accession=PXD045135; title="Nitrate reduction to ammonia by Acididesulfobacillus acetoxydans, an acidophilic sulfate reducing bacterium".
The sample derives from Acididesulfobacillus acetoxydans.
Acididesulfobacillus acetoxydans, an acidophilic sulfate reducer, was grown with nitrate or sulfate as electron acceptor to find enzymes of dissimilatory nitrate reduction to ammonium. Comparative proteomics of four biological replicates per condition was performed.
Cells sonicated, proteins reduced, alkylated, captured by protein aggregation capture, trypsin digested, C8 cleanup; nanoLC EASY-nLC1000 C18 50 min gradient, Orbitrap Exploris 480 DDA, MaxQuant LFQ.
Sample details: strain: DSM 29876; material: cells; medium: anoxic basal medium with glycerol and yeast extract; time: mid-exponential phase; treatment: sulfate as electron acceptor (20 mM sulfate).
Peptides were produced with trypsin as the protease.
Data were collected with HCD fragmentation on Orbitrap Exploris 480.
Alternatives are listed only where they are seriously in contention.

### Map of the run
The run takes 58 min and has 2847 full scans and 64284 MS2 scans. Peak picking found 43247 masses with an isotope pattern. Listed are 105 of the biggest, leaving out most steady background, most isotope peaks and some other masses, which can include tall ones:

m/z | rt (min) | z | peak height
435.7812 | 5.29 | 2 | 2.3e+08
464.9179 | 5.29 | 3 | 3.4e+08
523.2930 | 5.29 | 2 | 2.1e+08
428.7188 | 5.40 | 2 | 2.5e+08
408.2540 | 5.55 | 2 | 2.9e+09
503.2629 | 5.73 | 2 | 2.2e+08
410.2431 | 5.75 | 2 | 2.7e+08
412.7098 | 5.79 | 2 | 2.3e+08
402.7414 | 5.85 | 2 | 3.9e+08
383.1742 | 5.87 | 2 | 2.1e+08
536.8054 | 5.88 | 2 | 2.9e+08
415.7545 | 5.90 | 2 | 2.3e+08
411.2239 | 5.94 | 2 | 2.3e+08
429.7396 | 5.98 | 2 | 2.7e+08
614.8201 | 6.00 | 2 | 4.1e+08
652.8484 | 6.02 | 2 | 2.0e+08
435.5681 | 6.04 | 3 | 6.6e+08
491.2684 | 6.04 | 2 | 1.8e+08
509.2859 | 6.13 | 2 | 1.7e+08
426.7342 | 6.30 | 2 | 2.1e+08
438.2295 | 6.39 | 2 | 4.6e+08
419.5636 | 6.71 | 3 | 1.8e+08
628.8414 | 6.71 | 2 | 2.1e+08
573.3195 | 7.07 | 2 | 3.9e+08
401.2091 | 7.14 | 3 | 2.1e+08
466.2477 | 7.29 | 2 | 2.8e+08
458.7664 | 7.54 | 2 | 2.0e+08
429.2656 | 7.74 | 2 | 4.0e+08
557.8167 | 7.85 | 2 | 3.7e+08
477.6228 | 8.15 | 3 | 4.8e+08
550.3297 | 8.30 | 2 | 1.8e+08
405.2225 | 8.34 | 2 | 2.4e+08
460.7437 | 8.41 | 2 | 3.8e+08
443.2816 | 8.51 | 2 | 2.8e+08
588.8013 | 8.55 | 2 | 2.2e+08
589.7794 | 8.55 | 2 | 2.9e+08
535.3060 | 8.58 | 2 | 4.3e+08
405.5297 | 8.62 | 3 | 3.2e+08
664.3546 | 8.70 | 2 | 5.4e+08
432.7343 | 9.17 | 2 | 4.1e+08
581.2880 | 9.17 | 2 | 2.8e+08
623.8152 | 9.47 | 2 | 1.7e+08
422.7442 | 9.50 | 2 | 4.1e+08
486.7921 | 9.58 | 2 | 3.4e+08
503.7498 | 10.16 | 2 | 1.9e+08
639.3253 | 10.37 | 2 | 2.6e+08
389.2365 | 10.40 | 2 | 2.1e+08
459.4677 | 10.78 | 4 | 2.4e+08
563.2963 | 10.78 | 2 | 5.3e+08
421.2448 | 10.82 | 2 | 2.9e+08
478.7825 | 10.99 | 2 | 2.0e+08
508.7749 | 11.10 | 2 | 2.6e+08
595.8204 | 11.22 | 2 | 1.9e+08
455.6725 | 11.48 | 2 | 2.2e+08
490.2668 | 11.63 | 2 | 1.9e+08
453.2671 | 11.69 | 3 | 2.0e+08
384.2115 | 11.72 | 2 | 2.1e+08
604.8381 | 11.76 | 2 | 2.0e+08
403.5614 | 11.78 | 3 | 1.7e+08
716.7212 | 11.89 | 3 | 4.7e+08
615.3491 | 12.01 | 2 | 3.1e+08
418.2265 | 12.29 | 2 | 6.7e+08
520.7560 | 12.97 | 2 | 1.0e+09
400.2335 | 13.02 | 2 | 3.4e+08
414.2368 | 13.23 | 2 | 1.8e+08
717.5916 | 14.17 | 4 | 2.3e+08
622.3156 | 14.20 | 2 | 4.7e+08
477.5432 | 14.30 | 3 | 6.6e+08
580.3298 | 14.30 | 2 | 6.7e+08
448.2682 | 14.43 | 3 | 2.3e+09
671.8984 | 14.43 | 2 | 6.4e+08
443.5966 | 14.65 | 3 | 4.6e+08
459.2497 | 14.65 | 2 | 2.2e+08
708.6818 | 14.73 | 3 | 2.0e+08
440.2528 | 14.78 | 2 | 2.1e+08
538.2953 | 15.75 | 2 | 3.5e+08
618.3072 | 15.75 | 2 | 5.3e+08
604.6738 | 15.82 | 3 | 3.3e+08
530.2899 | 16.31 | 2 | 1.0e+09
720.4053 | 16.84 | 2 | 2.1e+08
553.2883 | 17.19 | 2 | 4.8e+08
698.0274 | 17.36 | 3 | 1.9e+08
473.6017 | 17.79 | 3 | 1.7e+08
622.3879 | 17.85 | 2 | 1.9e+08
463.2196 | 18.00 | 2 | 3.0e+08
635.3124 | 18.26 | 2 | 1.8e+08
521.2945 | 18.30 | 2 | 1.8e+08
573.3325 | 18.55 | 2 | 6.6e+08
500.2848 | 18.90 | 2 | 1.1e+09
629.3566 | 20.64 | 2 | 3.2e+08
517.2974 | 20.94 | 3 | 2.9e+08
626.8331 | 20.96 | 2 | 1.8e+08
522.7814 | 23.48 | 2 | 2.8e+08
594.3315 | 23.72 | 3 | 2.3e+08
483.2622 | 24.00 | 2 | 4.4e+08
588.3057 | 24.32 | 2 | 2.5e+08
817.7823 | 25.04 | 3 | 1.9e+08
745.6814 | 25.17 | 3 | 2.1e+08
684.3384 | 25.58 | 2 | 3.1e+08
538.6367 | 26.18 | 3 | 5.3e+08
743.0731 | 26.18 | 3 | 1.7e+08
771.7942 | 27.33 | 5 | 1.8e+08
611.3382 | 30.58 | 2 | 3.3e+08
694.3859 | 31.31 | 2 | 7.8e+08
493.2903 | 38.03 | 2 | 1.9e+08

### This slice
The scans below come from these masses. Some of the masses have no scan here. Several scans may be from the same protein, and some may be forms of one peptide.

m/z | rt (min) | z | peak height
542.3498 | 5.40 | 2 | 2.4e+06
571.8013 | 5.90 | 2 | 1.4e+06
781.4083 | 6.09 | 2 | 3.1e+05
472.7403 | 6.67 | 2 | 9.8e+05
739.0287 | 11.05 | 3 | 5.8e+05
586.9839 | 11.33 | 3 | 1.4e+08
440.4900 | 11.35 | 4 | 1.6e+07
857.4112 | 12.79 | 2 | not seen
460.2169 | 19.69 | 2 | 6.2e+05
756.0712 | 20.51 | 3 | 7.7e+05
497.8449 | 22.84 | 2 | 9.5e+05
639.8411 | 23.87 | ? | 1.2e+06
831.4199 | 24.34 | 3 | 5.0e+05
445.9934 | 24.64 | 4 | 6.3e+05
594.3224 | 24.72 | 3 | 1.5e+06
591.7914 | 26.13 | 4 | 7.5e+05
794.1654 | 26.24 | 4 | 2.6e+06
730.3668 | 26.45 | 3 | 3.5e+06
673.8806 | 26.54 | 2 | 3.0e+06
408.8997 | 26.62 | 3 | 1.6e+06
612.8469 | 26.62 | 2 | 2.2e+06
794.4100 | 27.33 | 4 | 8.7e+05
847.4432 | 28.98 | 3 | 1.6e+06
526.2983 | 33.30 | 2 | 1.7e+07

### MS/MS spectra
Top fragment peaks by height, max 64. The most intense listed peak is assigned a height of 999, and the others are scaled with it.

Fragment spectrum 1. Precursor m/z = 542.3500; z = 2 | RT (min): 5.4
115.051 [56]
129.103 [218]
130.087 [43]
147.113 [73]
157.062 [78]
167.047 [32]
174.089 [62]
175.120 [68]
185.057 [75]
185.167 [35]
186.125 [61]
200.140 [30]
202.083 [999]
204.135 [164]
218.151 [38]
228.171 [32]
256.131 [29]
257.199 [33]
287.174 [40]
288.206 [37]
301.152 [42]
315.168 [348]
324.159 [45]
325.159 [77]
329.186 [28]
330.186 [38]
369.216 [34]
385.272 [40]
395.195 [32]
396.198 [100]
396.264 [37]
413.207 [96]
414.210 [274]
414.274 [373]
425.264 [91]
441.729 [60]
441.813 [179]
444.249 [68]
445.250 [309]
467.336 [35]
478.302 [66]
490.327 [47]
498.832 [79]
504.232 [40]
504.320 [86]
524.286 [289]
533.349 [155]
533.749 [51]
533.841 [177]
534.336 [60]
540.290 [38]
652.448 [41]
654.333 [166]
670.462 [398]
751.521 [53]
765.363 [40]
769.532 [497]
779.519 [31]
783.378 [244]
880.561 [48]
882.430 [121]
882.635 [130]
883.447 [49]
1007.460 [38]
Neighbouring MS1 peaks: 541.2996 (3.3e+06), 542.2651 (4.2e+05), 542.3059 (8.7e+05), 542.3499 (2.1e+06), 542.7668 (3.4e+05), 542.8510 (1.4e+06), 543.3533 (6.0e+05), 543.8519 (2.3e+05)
Annotated peaks:
147.113  y1
204.135  y2
414.274  y4
670.462  y6
769.532  y7
385.272  y7^2
441.813  y8^2
498.832  y9^2
202.083  b2
315.168  b3
880.561  b8
129.103  y1-H2O
130.087  y1-NH3
186.125  y2-H2O
396.264  y4-H2O
490.327  y9-NH3^2
185.057  b2-NH3
174.089  a2
287.174  a3
533.349  prec-H2O^2
533.841  prec-NH3^2
228.171  VK internal
257.199  KK internal
467.336  KKPL internal
Best hit: SNIVKKPLGK
Chance of being right: 0.99
Next best: nothing close
Source protein: FmdE, Molybdenum formylmethanofuran dehydrogenase operon protein (DEACI_1467, A0A8S0XBR2)
Likely interfering peptide: SNVENDHIR, charge 2, m/z 542.27; its peaks: y1 175.120, y2 288.206, b3 301.152, y3 425.264, y4 540.290, y5 654.333, y6 783.378

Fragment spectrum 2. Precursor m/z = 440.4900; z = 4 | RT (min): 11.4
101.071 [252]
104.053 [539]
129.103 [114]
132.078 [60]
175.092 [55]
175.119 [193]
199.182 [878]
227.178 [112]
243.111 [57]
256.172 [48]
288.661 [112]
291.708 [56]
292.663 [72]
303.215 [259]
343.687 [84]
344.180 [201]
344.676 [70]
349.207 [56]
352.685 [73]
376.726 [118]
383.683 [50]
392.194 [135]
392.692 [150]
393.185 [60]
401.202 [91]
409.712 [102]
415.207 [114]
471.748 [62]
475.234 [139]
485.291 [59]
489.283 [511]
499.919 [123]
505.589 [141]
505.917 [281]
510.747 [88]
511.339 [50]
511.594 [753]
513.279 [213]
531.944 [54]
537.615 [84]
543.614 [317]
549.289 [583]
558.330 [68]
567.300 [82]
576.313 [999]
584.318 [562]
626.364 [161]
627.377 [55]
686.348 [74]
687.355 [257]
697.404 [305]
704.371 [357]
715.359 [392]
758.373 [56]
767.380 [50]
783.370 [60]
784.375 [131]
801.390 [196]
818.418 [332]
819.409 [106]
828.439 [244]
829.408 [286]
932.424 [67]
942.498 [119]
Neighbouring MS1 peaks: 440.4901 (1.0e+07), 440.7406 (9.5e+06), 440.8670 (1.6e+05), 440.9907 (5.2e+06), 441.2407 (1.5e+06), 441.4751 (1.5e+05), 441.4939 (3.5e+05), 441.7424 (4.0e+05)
Annotated peaks:
175.119  y1
303.215  y2
489.283  y4
576.313  y5
288.661  y5^2
704.371  y6
352.685  y6^2
818.418  y7
409.712  y7^2
475.234  y8^2
510.747  y9^2
511.594  y13^3
549.289  y14^3
227.178  b2
511.339  b4
256.172  b4^2
687.355  y6-NH3
343.687  y6-H2O^2
344.180  y6-NH3^2
801.390  y7-NH3
401.202  y7-NH3^2
932.424  y8-NH3
758.373  y13-NH3^2
199.182  a2
243.111  NQ internal
513.279  QRVE internal
101.071  immonium Q
104.053  immonium M
Best hit: LLQRVEAMNQSGEKR
Chance of being right: 0.99
Next best: nothing close
Source protein: Small ribosomal subunit protein uS19 (rpsS, A0A8S0Y1Z7)

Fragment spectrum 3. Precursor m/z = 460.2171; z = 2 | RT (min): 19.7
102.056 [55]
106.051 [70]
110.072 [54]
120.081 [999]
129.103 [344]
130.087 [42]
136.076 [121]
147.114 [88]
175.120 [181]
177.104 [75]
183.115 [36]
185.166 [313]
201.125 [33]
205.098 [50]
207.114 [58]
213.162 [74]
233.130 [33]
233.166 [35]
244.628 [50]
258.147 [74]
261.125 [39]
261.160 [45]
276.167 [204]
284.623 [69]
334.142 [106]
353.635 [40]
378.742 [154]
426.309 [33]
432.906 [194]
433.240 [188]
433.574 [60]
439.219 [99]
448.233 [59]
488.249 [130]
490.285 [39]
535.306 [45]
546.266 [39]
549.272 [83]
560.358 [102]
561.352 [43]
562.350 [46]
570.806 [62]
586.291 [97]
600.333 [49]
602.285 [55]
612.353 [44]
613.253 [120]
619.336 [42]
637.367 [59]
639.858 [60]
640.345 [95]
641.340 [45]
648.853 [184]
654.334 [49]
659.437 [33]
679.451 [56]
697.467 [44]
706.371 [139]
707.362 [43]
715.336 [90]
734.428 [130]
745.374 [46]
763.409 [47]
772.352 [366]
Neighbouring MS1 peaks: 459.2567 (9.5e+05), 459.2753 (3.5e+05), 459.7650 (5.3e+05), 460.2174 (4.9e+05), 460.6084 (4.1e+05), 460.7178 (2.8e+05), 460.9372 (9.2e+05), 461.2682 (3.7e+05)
Annotated peaks:
147.114  y1
439.219  y3
586.291  y4
715.336  y5
772.352  y6
205.098  b2
334.142  b3
129.103  y1-H2O
130.087  y1-NH3
258.147  y2-H2O
177.104  a2
102.056  immonium E
120.081  immonium F
136.076  immonium Y
Best hit: FGEFYEK
Chance of being right: 0.99
Next best: nothing close
Source protein: Lactate utilization protein B (DEACI_1652, A0A8S0W7P8)

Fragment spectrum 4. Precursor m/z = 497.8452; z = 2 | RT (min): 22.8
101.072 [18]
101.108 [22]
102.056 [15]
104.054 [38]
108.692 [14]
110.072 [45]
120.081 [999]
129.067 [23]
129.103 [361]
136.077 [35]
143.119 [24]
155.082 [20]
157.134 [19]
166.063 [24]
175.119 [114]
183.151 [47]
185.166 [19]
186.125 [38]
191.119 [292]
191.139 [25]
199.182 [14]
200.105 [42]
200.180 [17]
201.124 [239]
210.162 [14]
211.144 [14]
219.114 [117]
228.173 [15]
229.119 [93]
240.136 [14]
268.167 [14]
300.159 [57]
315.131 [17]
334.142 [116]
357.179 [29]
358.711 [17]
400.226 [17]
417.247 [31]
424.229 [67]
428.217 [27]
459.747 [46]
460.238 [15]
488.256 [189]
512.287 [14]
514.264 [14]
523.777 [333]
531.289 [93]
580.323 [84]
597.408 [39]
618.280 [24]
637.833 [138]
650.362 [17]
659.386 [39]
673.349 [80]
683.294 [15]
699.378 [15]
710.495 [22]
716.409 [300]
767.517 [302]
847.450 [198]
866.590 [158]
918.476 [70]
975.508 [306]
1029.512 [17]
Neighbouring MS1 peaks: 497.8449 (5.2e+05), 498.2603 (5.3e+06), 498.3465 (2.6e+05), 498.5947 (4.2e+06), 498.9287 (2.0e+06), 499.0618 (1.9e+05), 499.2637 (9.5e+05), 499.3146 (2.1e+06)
Annotated peaks:
175.119  y1
597.408  y5
710.495  y6
767.517  y7
866.590  y8
228.173  b2
210.162  b2-H2O
211.144  b2-NH3
268.167  b3-NH3
101.108  a1
Best hit: KVGLVPILR
Chance of being right: 0.90
Next best: nothing close
Source protein: Uracil phosphoribosyltransferase (upp, A0A8S0W1Q9)

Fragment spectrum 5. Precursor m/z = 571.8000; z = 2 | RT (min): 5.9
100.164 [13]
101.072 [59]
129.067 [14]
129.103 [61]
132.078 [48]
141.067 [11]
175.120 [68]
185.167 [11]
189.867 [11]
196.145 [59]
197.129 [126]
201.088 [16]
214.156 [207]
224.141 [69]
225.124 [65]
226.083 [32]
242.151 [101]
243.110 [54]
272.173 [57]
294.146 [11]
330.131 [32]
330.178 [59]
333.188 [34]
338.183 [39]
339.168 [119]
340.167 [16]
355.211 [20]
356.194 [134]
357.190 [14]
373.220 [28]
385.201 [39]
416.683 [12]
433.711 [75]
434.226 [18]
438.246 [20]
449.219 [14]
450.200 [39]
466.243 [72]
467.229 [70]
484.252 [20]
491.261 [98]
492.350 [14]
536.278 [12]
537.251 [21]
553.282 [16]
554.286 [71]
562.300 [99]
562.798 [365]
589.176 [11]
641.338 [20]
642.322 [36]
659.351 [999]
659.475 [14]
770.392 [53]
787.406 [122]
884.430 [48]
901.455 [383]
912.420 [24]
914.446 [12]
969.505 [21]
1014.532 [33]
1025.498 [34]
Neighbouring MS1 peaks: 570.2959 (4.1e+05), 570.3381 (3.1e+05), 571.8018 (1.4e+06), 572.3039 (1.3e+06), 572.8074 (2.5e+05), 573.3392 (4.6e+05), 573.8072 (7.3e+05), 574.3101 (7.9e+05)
Annotated peaks:
175.120  y1
333.188  y3
491.261  y5
562.300  y6
659.351  y7
330.178  y7^2
787.406  y8
901.455  y9
1014.532  y10
242.151  b2
356.194  b3
484.252  b4
641.338  y7-H2O
642.322  y7-NH3
770.392  y8-NH3
385.201  y8-H2O^2
884.430  y9-NH3
224.141  b2-H2O
225.124  b2-NH3
338.183  b3-H2O
339.168  b3-NH3
466.243  b4-H2O
467.229  b4-NH3
101.072  a1
214.156  a2
562.798  prec-H2O^2
129.067  AG internal
243.110  NQ internal
Best hit: QLNQPAGTSAR
Chance of being right: 0.99
Next best: nothing close
Source protein: AMP-dependent synthetase/ligase (DEACI_1603, A0A8S0W2X9)

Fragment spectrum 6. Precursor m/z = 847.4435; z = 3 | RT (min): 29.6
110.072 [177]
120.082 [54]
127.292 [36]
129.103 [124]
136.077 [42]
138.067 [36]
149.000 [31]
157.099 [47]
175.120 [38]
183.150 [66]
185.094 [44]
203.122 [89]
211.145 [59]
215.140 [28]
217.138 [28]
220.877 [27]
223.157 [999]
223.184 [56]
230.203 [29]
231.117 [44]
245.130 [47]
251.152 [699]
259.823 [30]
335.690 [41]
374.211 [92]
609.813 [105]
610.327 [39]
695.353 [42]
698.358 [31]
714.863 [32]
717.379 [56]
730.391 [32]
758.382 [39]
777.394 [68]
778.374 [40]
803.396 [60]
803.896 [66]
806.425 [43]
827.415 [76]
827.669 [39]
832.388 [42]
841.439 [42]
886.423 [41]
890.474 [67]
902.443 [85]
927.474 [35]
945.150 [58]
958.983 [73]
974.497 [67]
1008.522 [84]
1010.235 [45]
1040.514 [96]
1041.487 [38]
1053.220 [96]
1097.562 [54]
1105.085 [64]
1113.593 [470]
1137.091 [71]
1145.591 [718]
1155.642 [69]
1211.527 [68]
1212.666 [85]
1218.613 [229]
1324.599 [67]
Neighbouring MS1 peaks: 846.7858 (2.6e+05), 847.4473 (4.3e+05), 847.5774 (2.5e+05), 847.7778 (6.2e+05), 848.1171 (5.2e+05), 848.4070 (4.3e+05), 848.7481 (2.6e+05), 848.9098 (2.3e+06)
Annotated peaks:
175.120  y1
777.394  y7
890.474  y8
1155.642  y10
1212.666  y11
902.443  y16^2
958.983  y17^2
1040.514  y18^2
1145.591  y20^2
251.152  b2
1008.522  y18-CH4SO^2
1113.593  y20-CH4SO^2
1137.091  y20-NH3^2
223.157  a2
841.439  prec-H2O^3
129.103  VG-CO internal
157.099  VG internal
183.150  IP-CO internal
211.145  IP internal
215.140  LT internal
374.211  PIY internal
110.072  immonium H
120.082  immonium F
136.077  immonium Y
Best hit: HIPIYLTEDM[Oxidation]VGHKLGEFAPTR
Chance of being right: 0.90
Next best: nothing close
Source protein: Small ribosomal subunit protein uS19 (rpsS, A0A8S0Y1Z7)
Likely interfering peptide: M[Oxidation]VHTPWNEEAIPFQEAAEIGTR, charge 3, m/z 848.07; its peaks: y9 974.497, b10 1211.527, y11 1218.613, b11 1324.599

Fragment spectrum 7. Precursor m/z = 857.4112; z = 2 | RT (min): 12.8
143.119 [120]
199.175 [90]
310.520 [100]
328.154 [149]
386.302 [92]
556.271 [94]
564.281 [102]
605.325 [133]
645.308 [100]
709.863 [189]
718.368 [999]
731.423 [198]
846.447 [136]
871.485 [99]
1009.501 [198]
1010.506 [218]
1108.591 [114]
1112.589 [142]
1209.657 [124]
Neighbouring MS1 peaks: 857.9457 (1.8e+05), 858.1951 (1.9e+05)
Annotated peaks:
731.423  y6
846.447  y7
1009.501  y8
1108.591  y9
1209.657  y10
605.325  y10^2
718.368  y12^2
709.863  y12-NH3^2
328.154  PET internal
1010.506  y8 M+1
Best hit: YDPETVYDEGKNRK
Chance of being right: 0.90
Next best: nothing close
Source protein: 6-phosphofructokinase/Triose-phosphate isomerase (DEACI_0068, A0A8S0W5E3)

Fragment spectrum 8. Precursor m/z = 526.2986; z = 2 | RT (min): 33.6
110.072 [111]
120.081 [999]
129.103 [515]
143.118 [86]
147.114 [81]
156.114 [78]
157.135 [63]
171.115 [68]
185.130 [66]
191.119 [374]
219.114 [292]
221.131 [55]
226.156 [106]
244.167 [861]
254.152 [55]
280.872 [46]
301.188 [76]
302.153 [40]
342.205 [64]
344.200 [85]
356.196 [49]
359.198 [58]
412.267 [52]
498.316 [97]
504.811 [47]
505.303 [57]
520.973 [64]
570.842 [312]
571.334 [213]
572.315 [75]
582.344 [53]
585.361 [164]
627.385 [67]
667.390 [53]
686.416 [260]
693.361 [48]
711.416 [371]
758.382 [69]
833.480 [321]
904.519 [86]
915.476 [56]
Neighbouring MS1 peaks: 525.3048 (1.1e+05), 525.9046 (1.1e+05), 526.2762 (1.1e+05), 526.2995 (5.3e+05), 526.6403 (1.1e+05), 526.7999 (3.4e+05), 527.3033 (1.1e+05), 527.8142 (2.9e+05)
Annotated peaks:
147.114  y1
244.167  y2
359.198  y3
585.361  y5
686.416  y6
833.480  y7
904.519  y8
219.114  b2
129.103  y1-H2O
226.156  y2-H2O
191.119  a2
342.205  LID internal
120.081  immonium F
Best hit: FAFTLIDPK
Chance of being right: 0.99
Next best: nothing close
Source protein: FmdE, Molybdenum formylmethanofuran dehydrogenase operon protein (DEACI_1467, A0A8S0XBR2)

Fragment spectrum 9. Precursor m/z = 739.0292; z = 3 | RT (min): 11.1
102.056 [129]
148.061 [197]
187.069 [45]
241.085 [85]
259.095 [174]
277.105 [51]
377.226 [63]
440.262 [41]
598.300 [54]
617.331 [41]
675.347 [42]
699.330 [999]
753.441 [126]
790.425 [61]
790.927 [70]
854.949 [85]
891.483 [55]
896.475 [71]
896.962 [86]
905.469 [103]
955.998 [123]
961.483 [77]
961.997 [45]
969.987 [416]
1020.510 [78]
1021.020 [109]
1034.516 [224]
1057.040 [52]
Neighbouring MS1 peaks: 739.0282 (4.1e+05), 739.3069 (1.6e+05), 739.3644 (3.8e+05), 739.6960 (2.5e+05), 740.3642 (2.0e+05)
Annotated peaks:
148.061  y1
277.105  y2
753.441  b6
377.226  b6^2
790.425  b15^2
854.949  b16^2
905.469  b17^2
969.987  b18^2
1034.516  b19^2
259.095  y2-H2O
896.475  b17-H2O^2
896.962  b17-NH3^2
961.483  b18-NH3^2
102.056  immonium E
790.927  b15^2 M+1
Best hit: LRQLNQPAGTSARADETEEE
Chance of being right: 0.90
Next best: nothing close
Source protein: AMP-dependent synthetase/ligase (DEACI_1603, A0A8S0W2X9)

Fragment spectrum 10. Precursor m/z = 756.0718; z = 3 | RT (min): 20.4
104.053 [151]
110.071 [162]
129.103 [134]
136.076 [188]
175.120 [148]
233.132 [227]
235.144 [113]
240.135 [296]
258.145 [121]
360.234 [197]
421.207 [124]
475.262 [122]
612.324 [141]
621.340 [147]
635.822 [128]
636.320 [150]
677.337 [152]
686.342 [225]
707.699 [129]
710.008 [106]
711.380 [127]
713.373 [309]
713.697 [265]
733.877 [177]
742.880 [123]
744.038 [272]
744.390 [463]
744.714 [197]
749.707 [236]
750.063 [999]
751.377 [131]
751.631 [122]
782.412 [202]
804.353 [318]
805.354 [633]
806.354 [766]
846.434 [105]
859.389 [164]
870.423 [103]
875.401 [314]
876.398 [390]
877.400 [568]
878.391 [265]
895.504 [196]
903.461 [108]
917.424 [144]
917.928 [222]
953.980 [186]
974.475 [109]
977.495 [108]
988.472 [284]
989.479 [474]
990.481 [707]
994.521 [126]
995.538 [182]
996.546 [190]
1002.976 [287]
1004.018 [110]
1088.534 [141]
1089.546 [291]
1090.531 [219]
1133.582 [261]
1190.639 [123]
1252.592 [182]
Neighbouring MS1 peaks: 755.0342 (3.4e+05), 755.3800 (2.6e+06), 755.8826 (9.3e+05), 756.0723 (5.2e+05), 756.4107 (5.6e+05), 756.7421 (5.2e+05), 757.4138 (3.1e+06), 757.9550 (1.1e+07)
Annotated peaks:
360.234  y3
475.262  y4
612.324  y5
711.380  y6
782.412  y7
895.504  y8
996.546  y9
1190.639  y11
621.340  b5
846.434  b7
977.495  b8
1133.582  b10
635.822  b11^2
686.342  b12^2
742.880  b13^2
953.980  b17^2
129.103  y1-H2O
677.337  b12-H2O^2
733.877  b13-H2O^2
750.063  prec-H2O^3
104.053  immonium M
110.071  immonium H
136.076  immonium Y
636.320  b11^2 M+1
Best hit: RSTIYPQMVGHTIAVHDGRK
Chance of being right: 0.99
Next best: nothing close
Source protein: Small ribosomal subunit protein uS19 (rpsS, A0A8S0Y1Z7)

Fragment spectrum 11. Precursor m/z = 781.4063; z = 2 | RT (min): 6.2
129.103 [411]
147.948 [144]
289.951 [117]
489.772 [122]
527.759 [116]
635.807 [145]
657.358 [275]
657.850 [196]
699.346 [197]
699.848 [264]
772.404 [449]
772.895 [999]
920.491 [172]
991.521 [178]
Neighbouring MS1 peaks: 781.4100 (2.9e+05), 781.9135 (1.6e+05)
Annotated peaks:
920.491  y9
991.521  y10
657.358  y13^2
699.346  b7
772.404  prec-H2O^2
772.895  prec-NH3^2
Best hit: TFKGHAGSEKSSGLR
Chance of being right: 0.90
Next best: nothing close
Source protein: Small ribosomal subunit protein uS19 (rpsS, A0A8S0Y1Z7)

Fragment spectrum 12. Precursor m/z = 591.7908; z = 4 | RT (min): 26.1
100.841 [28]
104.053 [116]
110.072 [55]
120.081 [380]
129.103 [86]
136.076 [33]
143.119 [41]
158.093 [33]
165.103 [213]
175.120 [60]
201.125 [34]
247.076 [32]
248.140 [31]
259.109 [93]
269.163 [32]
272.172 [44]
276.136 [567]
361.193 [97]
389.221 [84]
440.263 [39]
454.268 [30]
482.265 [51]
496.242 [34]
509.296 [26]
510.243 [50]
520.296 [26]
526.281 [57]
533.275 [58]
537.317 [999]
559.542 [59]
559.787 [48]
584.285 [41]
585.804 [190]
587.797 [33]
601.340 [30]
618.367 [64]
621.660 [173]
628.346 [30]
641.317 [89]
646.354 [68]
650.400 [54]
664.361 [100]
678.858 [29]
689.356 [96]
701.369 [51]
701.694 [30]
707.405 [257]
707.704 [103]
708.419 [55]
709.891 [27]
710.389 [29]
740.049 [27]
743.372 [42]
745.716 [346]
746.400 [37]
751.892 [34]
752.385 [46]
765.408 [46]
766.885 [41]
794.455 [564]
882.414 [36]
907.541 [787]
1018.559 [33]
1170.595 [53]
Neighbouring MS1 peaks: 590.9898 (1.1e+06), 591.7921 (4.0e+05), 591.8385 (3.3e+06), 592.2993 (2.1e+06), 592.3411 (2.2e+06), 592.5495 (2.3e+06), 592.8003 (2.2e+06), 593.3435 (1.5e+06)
Annotated peaks:
175.120  y1
1170.595  y9
585.804  y9^2
743.372  y12^2
641.317  y10-H2O^2
158.093  a2
104.053  immonium M
110.072  immonium H
120.081  immonium F
136.076  immonium Y
Best hit: NAYNITAMSVEPEDFHKEIR
Chance of being right: 0.60
Next best: nothing close
Source protein: L-threonine 3-dehydrogenase, mitochondrial (DEACI_1360, A0A8S0XVZ4), if the peptide is right
Likely interfering peptide: FQLSGIPPAPR, charge 2, m/z 591.84; its peaks: y2 272.172, b2 276.136, b3 389.221, y4 440.263, b5 533.275, y5 537.317, b6 646.354, y6 650.400, y8 794.455, y9 907.541

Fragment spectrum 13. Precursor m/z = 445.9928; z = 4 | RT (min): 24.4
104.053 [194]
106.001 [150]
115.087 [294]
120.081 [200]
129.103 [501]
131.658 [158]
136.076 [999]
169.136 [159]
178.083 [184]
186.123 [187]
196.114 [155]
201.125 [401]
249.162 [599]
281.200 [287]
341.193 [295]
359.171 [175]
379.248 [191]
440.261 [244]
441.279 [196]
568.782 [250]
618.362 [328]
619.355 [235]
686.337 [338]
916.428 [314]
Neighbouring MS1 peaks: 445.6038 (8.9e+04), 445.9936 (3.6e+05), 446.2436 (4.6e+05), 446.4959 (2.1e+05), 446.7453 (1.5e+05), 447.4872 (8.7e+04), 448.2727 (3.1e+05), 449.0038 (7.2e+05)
Annotated peaks:
341.193  y3
440.261  y4
686.337  y6
916.428  y8
379.248  b3
129.103  y1-H2O
104.053  immonium M
136.076  immonium Y
Best hit: KHIPIYLTEDMVGHK
Chance of being right: 0.90
Next best: nothing close
Source protein: Small ribosomal subunit protein uS19 (rpsS, A0A8S0Y1Z7)

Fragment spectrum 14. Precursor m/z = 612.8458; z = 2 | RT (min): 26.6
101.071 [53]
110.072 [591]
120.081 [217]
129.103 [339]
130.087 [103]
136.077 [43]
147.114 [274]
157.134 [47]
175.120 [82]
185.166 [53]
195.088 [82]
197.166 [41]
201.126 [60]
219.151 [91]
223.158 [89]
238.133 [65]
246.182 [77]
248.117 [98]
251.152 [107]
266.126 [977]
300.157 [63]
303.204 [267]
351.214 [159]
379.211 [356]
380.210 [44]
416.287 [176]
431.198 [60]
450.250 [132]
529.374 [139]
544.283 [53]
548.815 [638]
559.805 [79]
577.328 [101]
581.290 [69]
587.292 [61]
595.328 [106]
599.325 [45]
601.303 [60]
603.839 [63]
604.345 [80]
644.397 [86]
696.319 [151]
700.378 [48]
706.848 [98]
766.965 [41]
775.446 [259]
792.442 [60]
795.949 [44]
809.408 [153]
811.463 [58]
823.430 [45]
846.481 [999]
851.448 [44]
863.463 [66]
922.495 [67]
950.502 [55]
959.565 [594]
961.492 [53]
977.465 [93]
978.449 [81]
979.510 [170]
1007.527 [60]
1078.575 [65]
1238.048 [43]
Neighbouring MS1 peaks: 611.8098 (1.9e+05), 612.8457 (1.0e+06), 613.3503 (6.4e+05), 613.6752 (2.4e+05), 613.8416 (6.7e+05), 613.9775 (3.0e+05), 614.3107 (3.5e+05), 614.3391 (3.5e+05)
Annotated peaks:
147.114  y1
246.182  y2
303.204  y3
416.287  y4
529.374  y5
644.397  y6
775.446  y7
846.481  y8
959.565  y9
548.815  y10^2
577.328  y11^2
266.126  b3
379.211  b4
450.250  b5
581.290  b6
696.319  b7
809.408  b8
922.495  b9
979.510  b10
1078.575  b11
129.103  y1-H2O
130.087  y1-NH3
248.117  b3-H2O
961.492  b10-H2O
101.071  a2
238.133  a3
351.214  a4
603.839  prec-H2O^2
195.088  GH internal
223.158  HL-CO internal
251.152  HL internal
431.198  LAMD internal
110.072  immonium H
604.345  prec-H2O^2 M+1
Best hit: AGHLAMDILGVK
Chance of being right: 0.99
Next best: nothing close
Source protein: FmdE, Molybdenum formylmethanofuran dehydrogenase operon protein (DEACI_1467, A0A8S0XBR2)

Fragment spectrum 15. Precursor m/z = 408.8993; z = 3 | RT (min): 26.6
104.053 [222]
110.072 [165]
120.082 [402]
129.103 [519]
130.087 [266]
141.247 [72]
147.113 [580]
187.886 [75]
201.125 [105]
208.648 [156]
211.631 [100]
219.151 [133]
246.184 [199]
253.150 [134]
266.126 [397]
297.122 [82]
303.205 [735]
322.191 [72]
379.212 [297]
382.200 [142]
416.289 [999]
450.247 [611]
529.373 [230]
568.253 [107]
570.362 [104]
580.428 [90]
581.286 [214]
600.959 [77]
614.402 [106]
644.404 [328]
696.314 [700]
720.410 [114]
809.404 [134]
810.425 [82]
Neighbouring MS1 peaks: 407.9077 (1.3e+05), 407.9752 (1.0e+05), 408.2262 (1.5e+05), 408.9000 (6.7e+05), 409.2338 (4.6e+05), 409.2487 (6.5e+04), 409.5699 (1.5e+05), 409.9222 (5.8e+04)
Same neutral mass as scan 14, in a different charge state and at about the same time. Recurring here: that scan's b7, b8, y1, y2, y3, y4, y5 and y6.
Annotated peaks:
147.113  y1
246.184  y2
303.205  y3
416.289  y4
208.648  y4^2
529.373  y5
644.404  y6
266.126  b3
379.212  b4
450.247  b5
581.286  b6
696.314  b7
809.404  b8
129.103  y1-H2O
130.087  y1-NH3
322.191  HLA internal
104.053  immonium M
110.072  immonium H
Best hit: AGHLAMDILGVK
Chance of being right: 0.99
Next best: nothing close
Source protein: FmdE, Molybdenum formylmethanofuran dehydrogenase operon protein (DEACI_1467, A0A8S0XBR2)

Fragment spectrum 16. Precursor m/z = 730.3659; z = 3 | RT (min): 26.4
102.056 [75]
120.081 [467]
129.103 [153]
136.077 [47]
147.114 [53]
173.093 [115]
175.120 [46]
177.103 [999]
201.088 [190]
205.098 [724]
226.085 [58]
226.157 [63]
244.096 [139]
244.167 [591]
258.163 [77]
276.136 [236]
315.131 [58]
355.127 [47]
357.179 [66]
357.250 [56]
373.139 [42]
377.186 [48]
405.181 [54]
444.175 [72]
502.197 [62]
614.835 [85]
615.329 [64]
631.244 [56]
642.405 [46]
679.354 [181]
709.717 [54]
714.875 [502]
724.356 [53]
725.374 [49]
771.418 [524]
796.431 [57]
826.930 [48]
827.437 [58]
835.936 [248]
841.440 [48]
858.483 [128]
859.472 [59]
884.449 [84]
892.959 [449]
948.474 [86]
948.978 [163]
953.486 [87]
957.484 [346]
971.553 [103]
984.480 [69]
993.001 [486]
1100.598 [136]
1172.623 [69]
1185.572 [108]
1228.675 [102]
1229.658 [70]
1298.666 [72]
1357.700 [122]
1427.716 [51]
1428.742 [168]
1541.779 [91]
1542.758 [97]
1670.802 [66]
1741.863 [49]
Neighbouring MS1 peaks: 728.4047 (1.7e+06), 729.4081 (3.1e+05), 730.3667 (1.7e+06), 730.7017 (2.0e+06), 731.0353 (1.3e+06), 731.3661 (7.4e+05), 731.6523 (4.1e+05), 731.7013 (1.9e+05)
Annotated peaks:
147.114  y1
244.167  y2
357.250  y3
642.405  y5
858.483  y7
971.553  y8
1100.598  y9
1228.675  y10
614.835  y10^2
1357.700  y11
679.354  y11^2
1428.742  y12
714.875  y12^2
771.418  y13^2
835.936  y14^2
892.959  y15^2
957.484  y16^2
993.001  y17^2
205.098  b2
276.136  b3
405.181  b4
129.103  y1-H2O
226.157  y2-H2O
841.440  y7-NH3
826.930  y14-H2O^2
827.437  y14-NH3^2
884.449  y15-NH3^2
948.474  y16-H2O^2
948.978  y16-NH3^2
984.480  y17-NH3^2
502.197  b5-NH3
631.244  b6-NH3
177.103  a2
377.186  a4
724.356  prec-H2O^3
173.093  AE-CO internal
201.088  AE internal
226.085  EN-H2O internal
244.096  EN internal
315.131  AEN internal
355.127  ENE-H2O internal
357.179  NEL internal
373.139  ENE internal
444.175  AENE internal
102.056  immonium E
120.081  immonium F
Best hit: GFAENELAEQELSERELPK
Chance of being right: 0.99
Next best: nothing close
Source protein: Prokaryotic signal transducing protein (DEACI_2494, A0A8S0Y397)

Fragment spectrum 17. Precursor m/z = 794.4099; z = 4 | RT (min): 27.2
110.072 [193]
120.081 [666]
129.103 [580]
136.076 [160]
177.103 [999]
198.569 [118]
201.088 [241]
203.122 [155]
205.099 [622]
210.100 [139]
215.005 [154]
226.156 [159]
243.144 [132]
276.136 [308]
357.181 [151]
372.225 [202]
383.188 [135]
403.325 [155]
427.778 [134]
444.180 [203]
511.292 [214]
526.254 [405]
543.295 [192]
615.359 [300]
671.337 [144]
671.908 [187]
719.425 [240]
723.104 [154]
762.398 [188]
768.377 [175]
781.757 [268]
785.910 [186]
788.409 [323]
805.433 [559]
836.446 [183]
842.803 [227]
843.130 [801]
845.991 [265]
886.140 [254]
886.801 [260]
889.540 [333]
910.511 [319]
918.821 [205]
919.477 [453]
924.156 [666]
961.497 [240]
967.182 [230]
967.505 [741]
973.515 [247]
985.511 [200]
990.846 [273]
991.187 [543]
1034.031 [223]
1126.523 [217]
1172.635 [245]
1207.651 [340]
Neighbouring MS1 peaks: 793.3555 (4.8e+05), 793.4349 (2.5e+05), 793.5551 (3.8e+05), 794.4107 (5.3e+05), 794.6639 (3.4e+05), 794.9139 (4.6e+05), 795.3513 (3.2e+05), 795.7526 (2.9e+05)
Compared with scan 16, this peptide measures about 985.53 Da heavier. Recurring here: that scan's b2 and b3. Moved by the same mass, divided by the ion's charge: that scan's y12^2 to 1207.651 (y22^2 here).
Annotated peaks:
372.225  y4
719.425  y7
889.540  y9
615.359  y12^2
671.908  y13^2
781.757  y21^3
1207.651  y22^2
805.433  y22^3
843.130  y23^3
886.140  y24^3
924.156  y25^3
967.182  y26^3
990.846  y27^3
205.099  b2
276.136  b3
129.103  y1-H2O
177.103  a2
201.088  AE internal
226.156  PK internal
357.181  NEL internal
511.292  PKN[Deamidated]GL internal
110.072  immonium H
120.081  immonium F
991.187  y27^3 M+1
Best hit: GFAENELAEQELSERELPKN[Deamidated]GLPLHGPAK
Chance of being right: 0.85
Next best: nothing close
Source protein: Prokaryotic signal transducing protein (DEACI_2494, A0A8S0Y397)

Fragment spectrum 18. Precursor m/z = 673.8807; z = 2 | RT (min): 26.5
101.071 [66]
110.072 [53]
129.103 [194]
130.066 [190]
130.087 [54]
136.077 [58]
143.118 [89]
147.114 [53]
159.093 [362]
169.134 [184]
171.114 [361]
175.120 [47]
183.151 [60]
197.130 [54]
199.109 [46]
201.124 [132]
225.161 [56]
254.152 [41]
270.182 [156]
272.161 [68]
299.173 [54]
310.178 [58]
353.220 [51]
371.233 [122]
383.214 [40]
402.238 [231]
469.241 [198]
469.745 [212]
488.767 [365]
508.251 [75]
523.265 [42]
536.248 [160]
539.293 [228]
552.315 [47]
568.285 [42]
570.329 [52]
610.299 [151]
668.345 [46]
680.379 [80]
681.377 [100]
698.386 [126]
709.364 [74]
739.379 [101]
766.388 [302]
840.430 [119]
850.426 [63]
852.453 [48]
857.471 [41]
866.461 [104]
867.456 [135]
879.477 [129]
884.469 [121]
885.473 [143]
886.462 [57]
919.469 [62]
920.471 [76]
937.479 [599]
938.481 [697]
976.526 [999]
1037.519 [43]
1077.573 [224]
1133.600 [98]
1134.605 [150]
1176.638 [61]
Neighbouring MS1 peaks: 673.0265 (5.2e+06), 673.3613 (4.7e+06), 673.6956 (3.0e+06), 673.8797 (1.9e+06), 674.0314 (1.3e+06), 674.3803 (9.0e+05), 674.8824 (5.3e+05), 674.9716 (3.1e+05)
Annotated peaks:
175.120  y1
523.265  y5
610.299  y6
709.364  y7
766.388  y8
879.477  y9
976.526  y10
488.767  y10^2
1077.573  y11
539.293  y11^2
1176.638  y12
171.114  b2
270.182  b3
371.233  b4
353.220  b4-H2O
143.118  a2
Best hit: VAVTPLGVSSGFGR
Chance of being right: 0.99
Next best: nothing close
Source protein: Glycosyl transferase, family 1 (DEACI_0193, A0A8S0XUM2)
Likely interfering peptide: LGTQGLQWPVPTAEHPGTK, charge 3, m/z 673.03; its peaks: y1 147.114, b3 272.161, y4 402.238, b6 570.329, b7 698.386, y7 739.379, y8 840.430, b8 884.469, y9 937.479, y11 1133.600

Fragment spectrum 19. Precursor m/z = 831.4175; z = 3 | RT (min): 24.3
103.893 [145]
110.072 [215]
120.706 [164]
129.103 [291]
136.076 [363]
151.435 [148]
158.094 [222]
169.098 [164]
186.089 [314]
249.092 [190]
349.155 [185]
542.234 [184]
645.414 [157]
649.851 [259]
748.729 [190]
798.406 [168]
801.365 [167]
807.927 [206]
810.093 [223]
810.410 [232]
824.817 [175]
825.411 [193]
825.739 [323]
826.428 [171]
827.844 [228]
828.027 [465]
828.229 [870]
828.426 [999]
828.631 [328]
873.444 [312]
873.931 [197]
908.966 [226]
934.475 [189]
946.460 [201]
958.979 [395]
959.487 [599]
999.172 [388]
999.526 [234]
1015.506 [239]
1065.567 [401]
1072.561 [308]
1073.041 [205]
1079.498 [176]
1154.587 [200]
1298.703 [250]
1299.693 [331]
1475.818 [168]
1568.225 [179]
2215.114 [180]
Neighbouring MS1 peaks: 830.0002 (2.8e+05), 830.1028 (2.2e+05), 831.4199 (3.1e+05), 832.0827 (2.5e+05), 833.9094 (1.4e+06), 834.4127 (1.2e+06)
Annotated peaks:
1298.703  y10
649.851  y10^2
958.979  y16^2
1072.561  y18^2
186.089  b2
349.155  b3
129.103  y1-H2O
798.406  y13-H2O^2
158.094  a2
825.411  prec-H2O^3
825.739  prec-NH3^3
110.072  immonium H
136.076  immonium Y
959.487  y16^2 M+1
Best hit: NAYNITAMSVEPEDFHKEIRK
Chance of being right: 0.90
Next best: nothing close
Source protein: L-threonine 3-dehydrogenase, mitochondrial (DEACI_1360, A0A8S0XVZ4)

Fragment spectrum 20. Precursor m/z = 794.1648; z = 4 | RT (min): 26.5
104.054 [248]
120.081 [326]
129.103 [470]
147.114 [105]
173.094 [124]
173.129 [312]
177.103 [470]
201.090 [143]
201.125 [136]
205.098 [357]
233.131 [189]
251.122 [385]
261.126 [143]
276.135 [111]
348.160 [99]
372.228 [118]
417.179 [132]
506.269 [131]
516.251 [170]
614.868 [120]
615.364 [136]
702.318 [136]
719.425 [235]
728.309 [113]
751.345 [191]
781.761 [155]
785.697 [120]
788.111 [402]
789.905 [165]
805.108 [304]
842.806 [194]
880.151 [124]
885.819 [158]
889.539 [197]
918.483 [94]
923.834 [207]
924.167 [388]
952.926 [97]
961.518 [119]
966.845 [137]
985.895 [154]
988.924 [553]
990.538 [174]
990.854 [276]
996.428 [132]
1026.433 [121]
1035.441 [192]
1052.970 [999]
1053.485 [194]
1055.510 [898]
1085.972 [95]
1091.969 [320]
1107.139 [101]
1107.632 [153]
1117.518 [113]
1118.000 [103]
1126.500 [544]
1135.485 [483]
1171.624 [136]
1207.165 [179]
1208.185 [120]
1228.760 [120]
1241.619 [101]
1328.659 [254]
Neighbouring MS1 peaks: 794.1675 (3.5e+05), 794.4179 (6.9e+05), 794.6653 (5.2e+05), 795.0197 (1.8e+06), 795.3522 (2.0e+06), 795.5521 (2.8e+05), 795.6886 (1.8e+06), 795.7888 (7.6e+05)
Relative to scan 17, the neutral mass is about 0.98 Da lighter. The peaks in common include scan 17's b2, b3, y4, y7 and y9. Moved by the same mass, divided by the ion's charge: scan 17's y12^2 to 614.868, y22^2 to 1207.165, y22^3 to 805.108, y23^3 to 842.806, y24^3 to 885.819.
Annotated peaks:
147.114  y1
372.228  y4
719.425  y7
889.539  y9
614.868  y12^2
1171.624  y21^2
1207.165  y22^2
805.108  y22^3
842.806  y23^3
885.819  y24^3
923.834  y25^3
966.845  y26^3
990.538  y27^3
205.098  b2
276.135  b3
129.103  y1-H2O
201.125  y2-NH3
177.103  a2
789.905  prec-NH3^4
348.160  FAE internal
120.081  immonium F
615.364  y12^2 M+1
924.167  y25^3 M+1
Best hit: GFAENELAEQELSERELPKNGLPLHGPAK
Chance of being right: 0.90
Next best: nothing close
Source protein: Prokaryotic signal transducing protein (DEACI_2494, A0A8S0Y397)

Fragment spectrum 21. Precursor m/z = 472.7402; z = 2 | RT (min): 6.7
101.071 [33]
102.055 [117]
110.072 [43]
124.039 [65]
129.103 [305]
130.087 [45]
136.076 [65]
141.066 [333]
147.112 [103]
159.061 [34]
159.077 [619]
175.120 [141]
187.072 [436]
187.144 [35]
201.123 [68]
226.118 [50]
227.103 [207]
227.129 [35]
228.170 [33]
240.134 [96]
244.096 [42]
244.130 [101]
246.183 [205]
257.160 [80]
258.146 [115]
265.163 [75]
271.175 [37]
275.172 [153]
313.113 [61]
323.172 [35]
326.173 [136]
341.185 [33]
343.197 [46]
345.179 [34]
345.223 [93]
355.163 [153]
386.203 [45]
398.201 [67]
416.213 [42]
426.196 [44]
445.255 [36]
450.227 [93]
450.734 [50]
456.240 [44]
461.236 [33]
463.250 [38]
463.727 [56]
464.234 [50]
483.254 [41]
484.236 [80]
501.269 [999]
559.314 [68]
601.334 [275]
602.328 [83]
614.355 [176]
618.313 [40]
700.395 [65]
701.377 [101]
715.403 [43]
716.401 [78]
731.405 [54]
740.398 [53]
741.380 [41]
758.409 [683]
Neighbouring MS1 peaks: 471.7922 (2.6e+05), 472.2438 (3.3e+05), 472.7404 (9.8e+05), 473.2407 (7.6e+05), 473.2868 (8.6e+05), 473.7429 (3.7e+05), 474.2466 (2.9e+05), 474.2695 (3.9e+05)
Annotated peaks:
147.112  y1
275.172  y2
501.269  y4
614.355  y5
701.377  y6
758.409  y7
187.072  b2
244.096  b3
129.103  y1-H2O
130.087  y1-NH3
257.160  y2-H2O
258.146  y2-NH3
386.203  y3-H2O
483.254  y4-H2O
484.236  y4-NH3
740.398  y7-H2O
741.380  y7-NH3
313.113  b4-H2O
426.196  b5-H2O
159.077  a2
463.727  prec-H2O^2
201.123  SL internal
227.103  PE internal
355.163  PEQ internal
101.071  immonium Q
102.055  immonium E
Best hit: GEGSLPEQK
Chance of being right: 0.99
Next best: nothing close
Source protein: 6-phosphofructokinase/Triose-phosphate isomerase (DEACI_0068, A0A8S0W5E3)

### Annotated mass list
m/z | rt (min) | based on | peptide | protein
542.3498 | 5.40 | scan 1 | SNIVKKPLGK | FmdE, Molybdenum formylmethanofuran dehydrogenase operon protein (A0A8S0XBR2)
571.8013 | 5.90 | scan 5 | QLNQPAGTSAR | AMP-dependent synthetase/ligase (A0A8S0W2X9)
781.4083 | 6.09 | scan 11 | TFKGHAGSEKSSGLR | rpsS
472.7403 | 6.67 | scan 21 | GEGSLPEQK | 6-phosphofructokinase/Triose-phosphate isomerase (A0A8S0W5E3)
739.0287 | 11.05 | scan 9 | LRQLNQPAGTSARADETEEE | AMP-dependent synthetase/ligase (A0A8S0W2X9)
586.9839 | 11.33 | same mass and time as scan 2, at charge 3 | LLQRVEAMNQSGEKR | rpsS
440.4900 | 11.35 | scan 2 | LLQRVEAMNQSGEKR | rpsS
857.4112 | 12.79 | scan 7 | YDPETVYDEGKNRK | 6-phosphofructokinase/Triose-phosphate isomerase (A0A8S0W5E3)
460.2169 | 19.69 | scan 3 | FGEFYEK | Lactate utilization protein B (A0A8S0W7P8)
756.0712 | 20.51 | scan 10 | RSTIYPQMVGHTIAVHDGRK | rpsS
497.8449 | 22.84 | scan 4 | KVGLVPILR | upp
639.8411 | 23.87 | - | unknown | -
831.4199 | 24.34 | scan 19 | NAYNITAMSVEPEDFHKEIRK | L-threonine 3-dehydrogenase, mitochondrial (A0A8S0XVZ4)
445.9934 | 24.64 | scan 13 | KHIPIYLTEDMVGHK | rpsS
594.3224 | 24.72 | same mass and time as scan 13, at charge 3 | KHIPIYLTEDMVGHK | rpsS
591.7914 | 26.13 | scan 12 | NAYNITAMSVEPEDFHKEIR (uncertain) | L-threonine 3-dehydrogenase, mitochondrial (A0A8S0XVZ4), if the peptide is right
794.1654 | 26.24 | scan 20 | GFAENELAEQELSERELPKNGLPLHGPAK | Prokaryotic signal transducing protein (A0A8S0Y397)
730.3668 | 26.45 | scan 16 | GFAENELAEQELSERELPK | Prokaryotic signal transducing protein (A0A8S0Y397)
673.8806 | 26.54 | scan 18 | VAVTPLGVSSGFGR | Glycosyl transferase, family 1 (A0A8S0XUM2)
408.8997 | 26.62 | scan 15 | AGHLAMDILGVK | FmdE, Molybdenum formylmethanofuran dehydrogenase operon protein (A0A8S0XBR2)
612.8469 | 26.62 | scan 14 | AGHLAMDILGVK | FmdE, Molybdenum formylmethanofuran dehydrogenase operon protein (A0A8S0XBR2)
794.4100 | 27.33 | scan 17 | GFAENELAEQELSERELPKN[Deamidated]GLPLHGPAK | Prokaryotic signal transducing protein (A0A8S0Y397)
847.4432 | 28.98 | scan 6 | HIPIYLTEDM[Oxidation]VGHKLGEFAPTR | rpsS
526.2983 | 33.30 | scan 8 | FAFTLIDPK | FmdE, Molybdenum formylmethanofuran dehydrogenase operon protein (A0A8S0XBR2)

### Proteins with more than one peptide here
- Scans 1, 8, 14 and 15: 3 peptides of FmdE, Molybdenum formylmethanofuran dehydrogenase operon protein (DEACI_1467, A0A8S0XBR2). These scans cover residues 35-46 and 84-102 of its 215 residues.
- Scans 2, 6, 10, 11 and 13: 5 peptides of Small ribosomal subunit protein uS19 (rpsS, A0A8S0Y1Z7). These scans cover residues 15-29 and 37-93 of its 93 residues.
- Scans 5 and 9: 2 peptides of AMP-dependent synthetase/ligase (DEACI_1603, A0A8S0W2X9). These scans cover residues 515-534 of its 534 residues.
- Scans 7 and 21: 2 peptides of 6-phosphofructokinase/Triose-phosphate isomerase (DEACI_0068, A0A8S0W5E3). These scans cover residues 234-247 and 282-290 of its 413 residues.
- Scans 16, 17 and 20: 2 peptides of Prokaryotic signal transducing protein (DEACI_2494, A0A8S0Y397). These scans cover residues 131-159 of its 209 residues.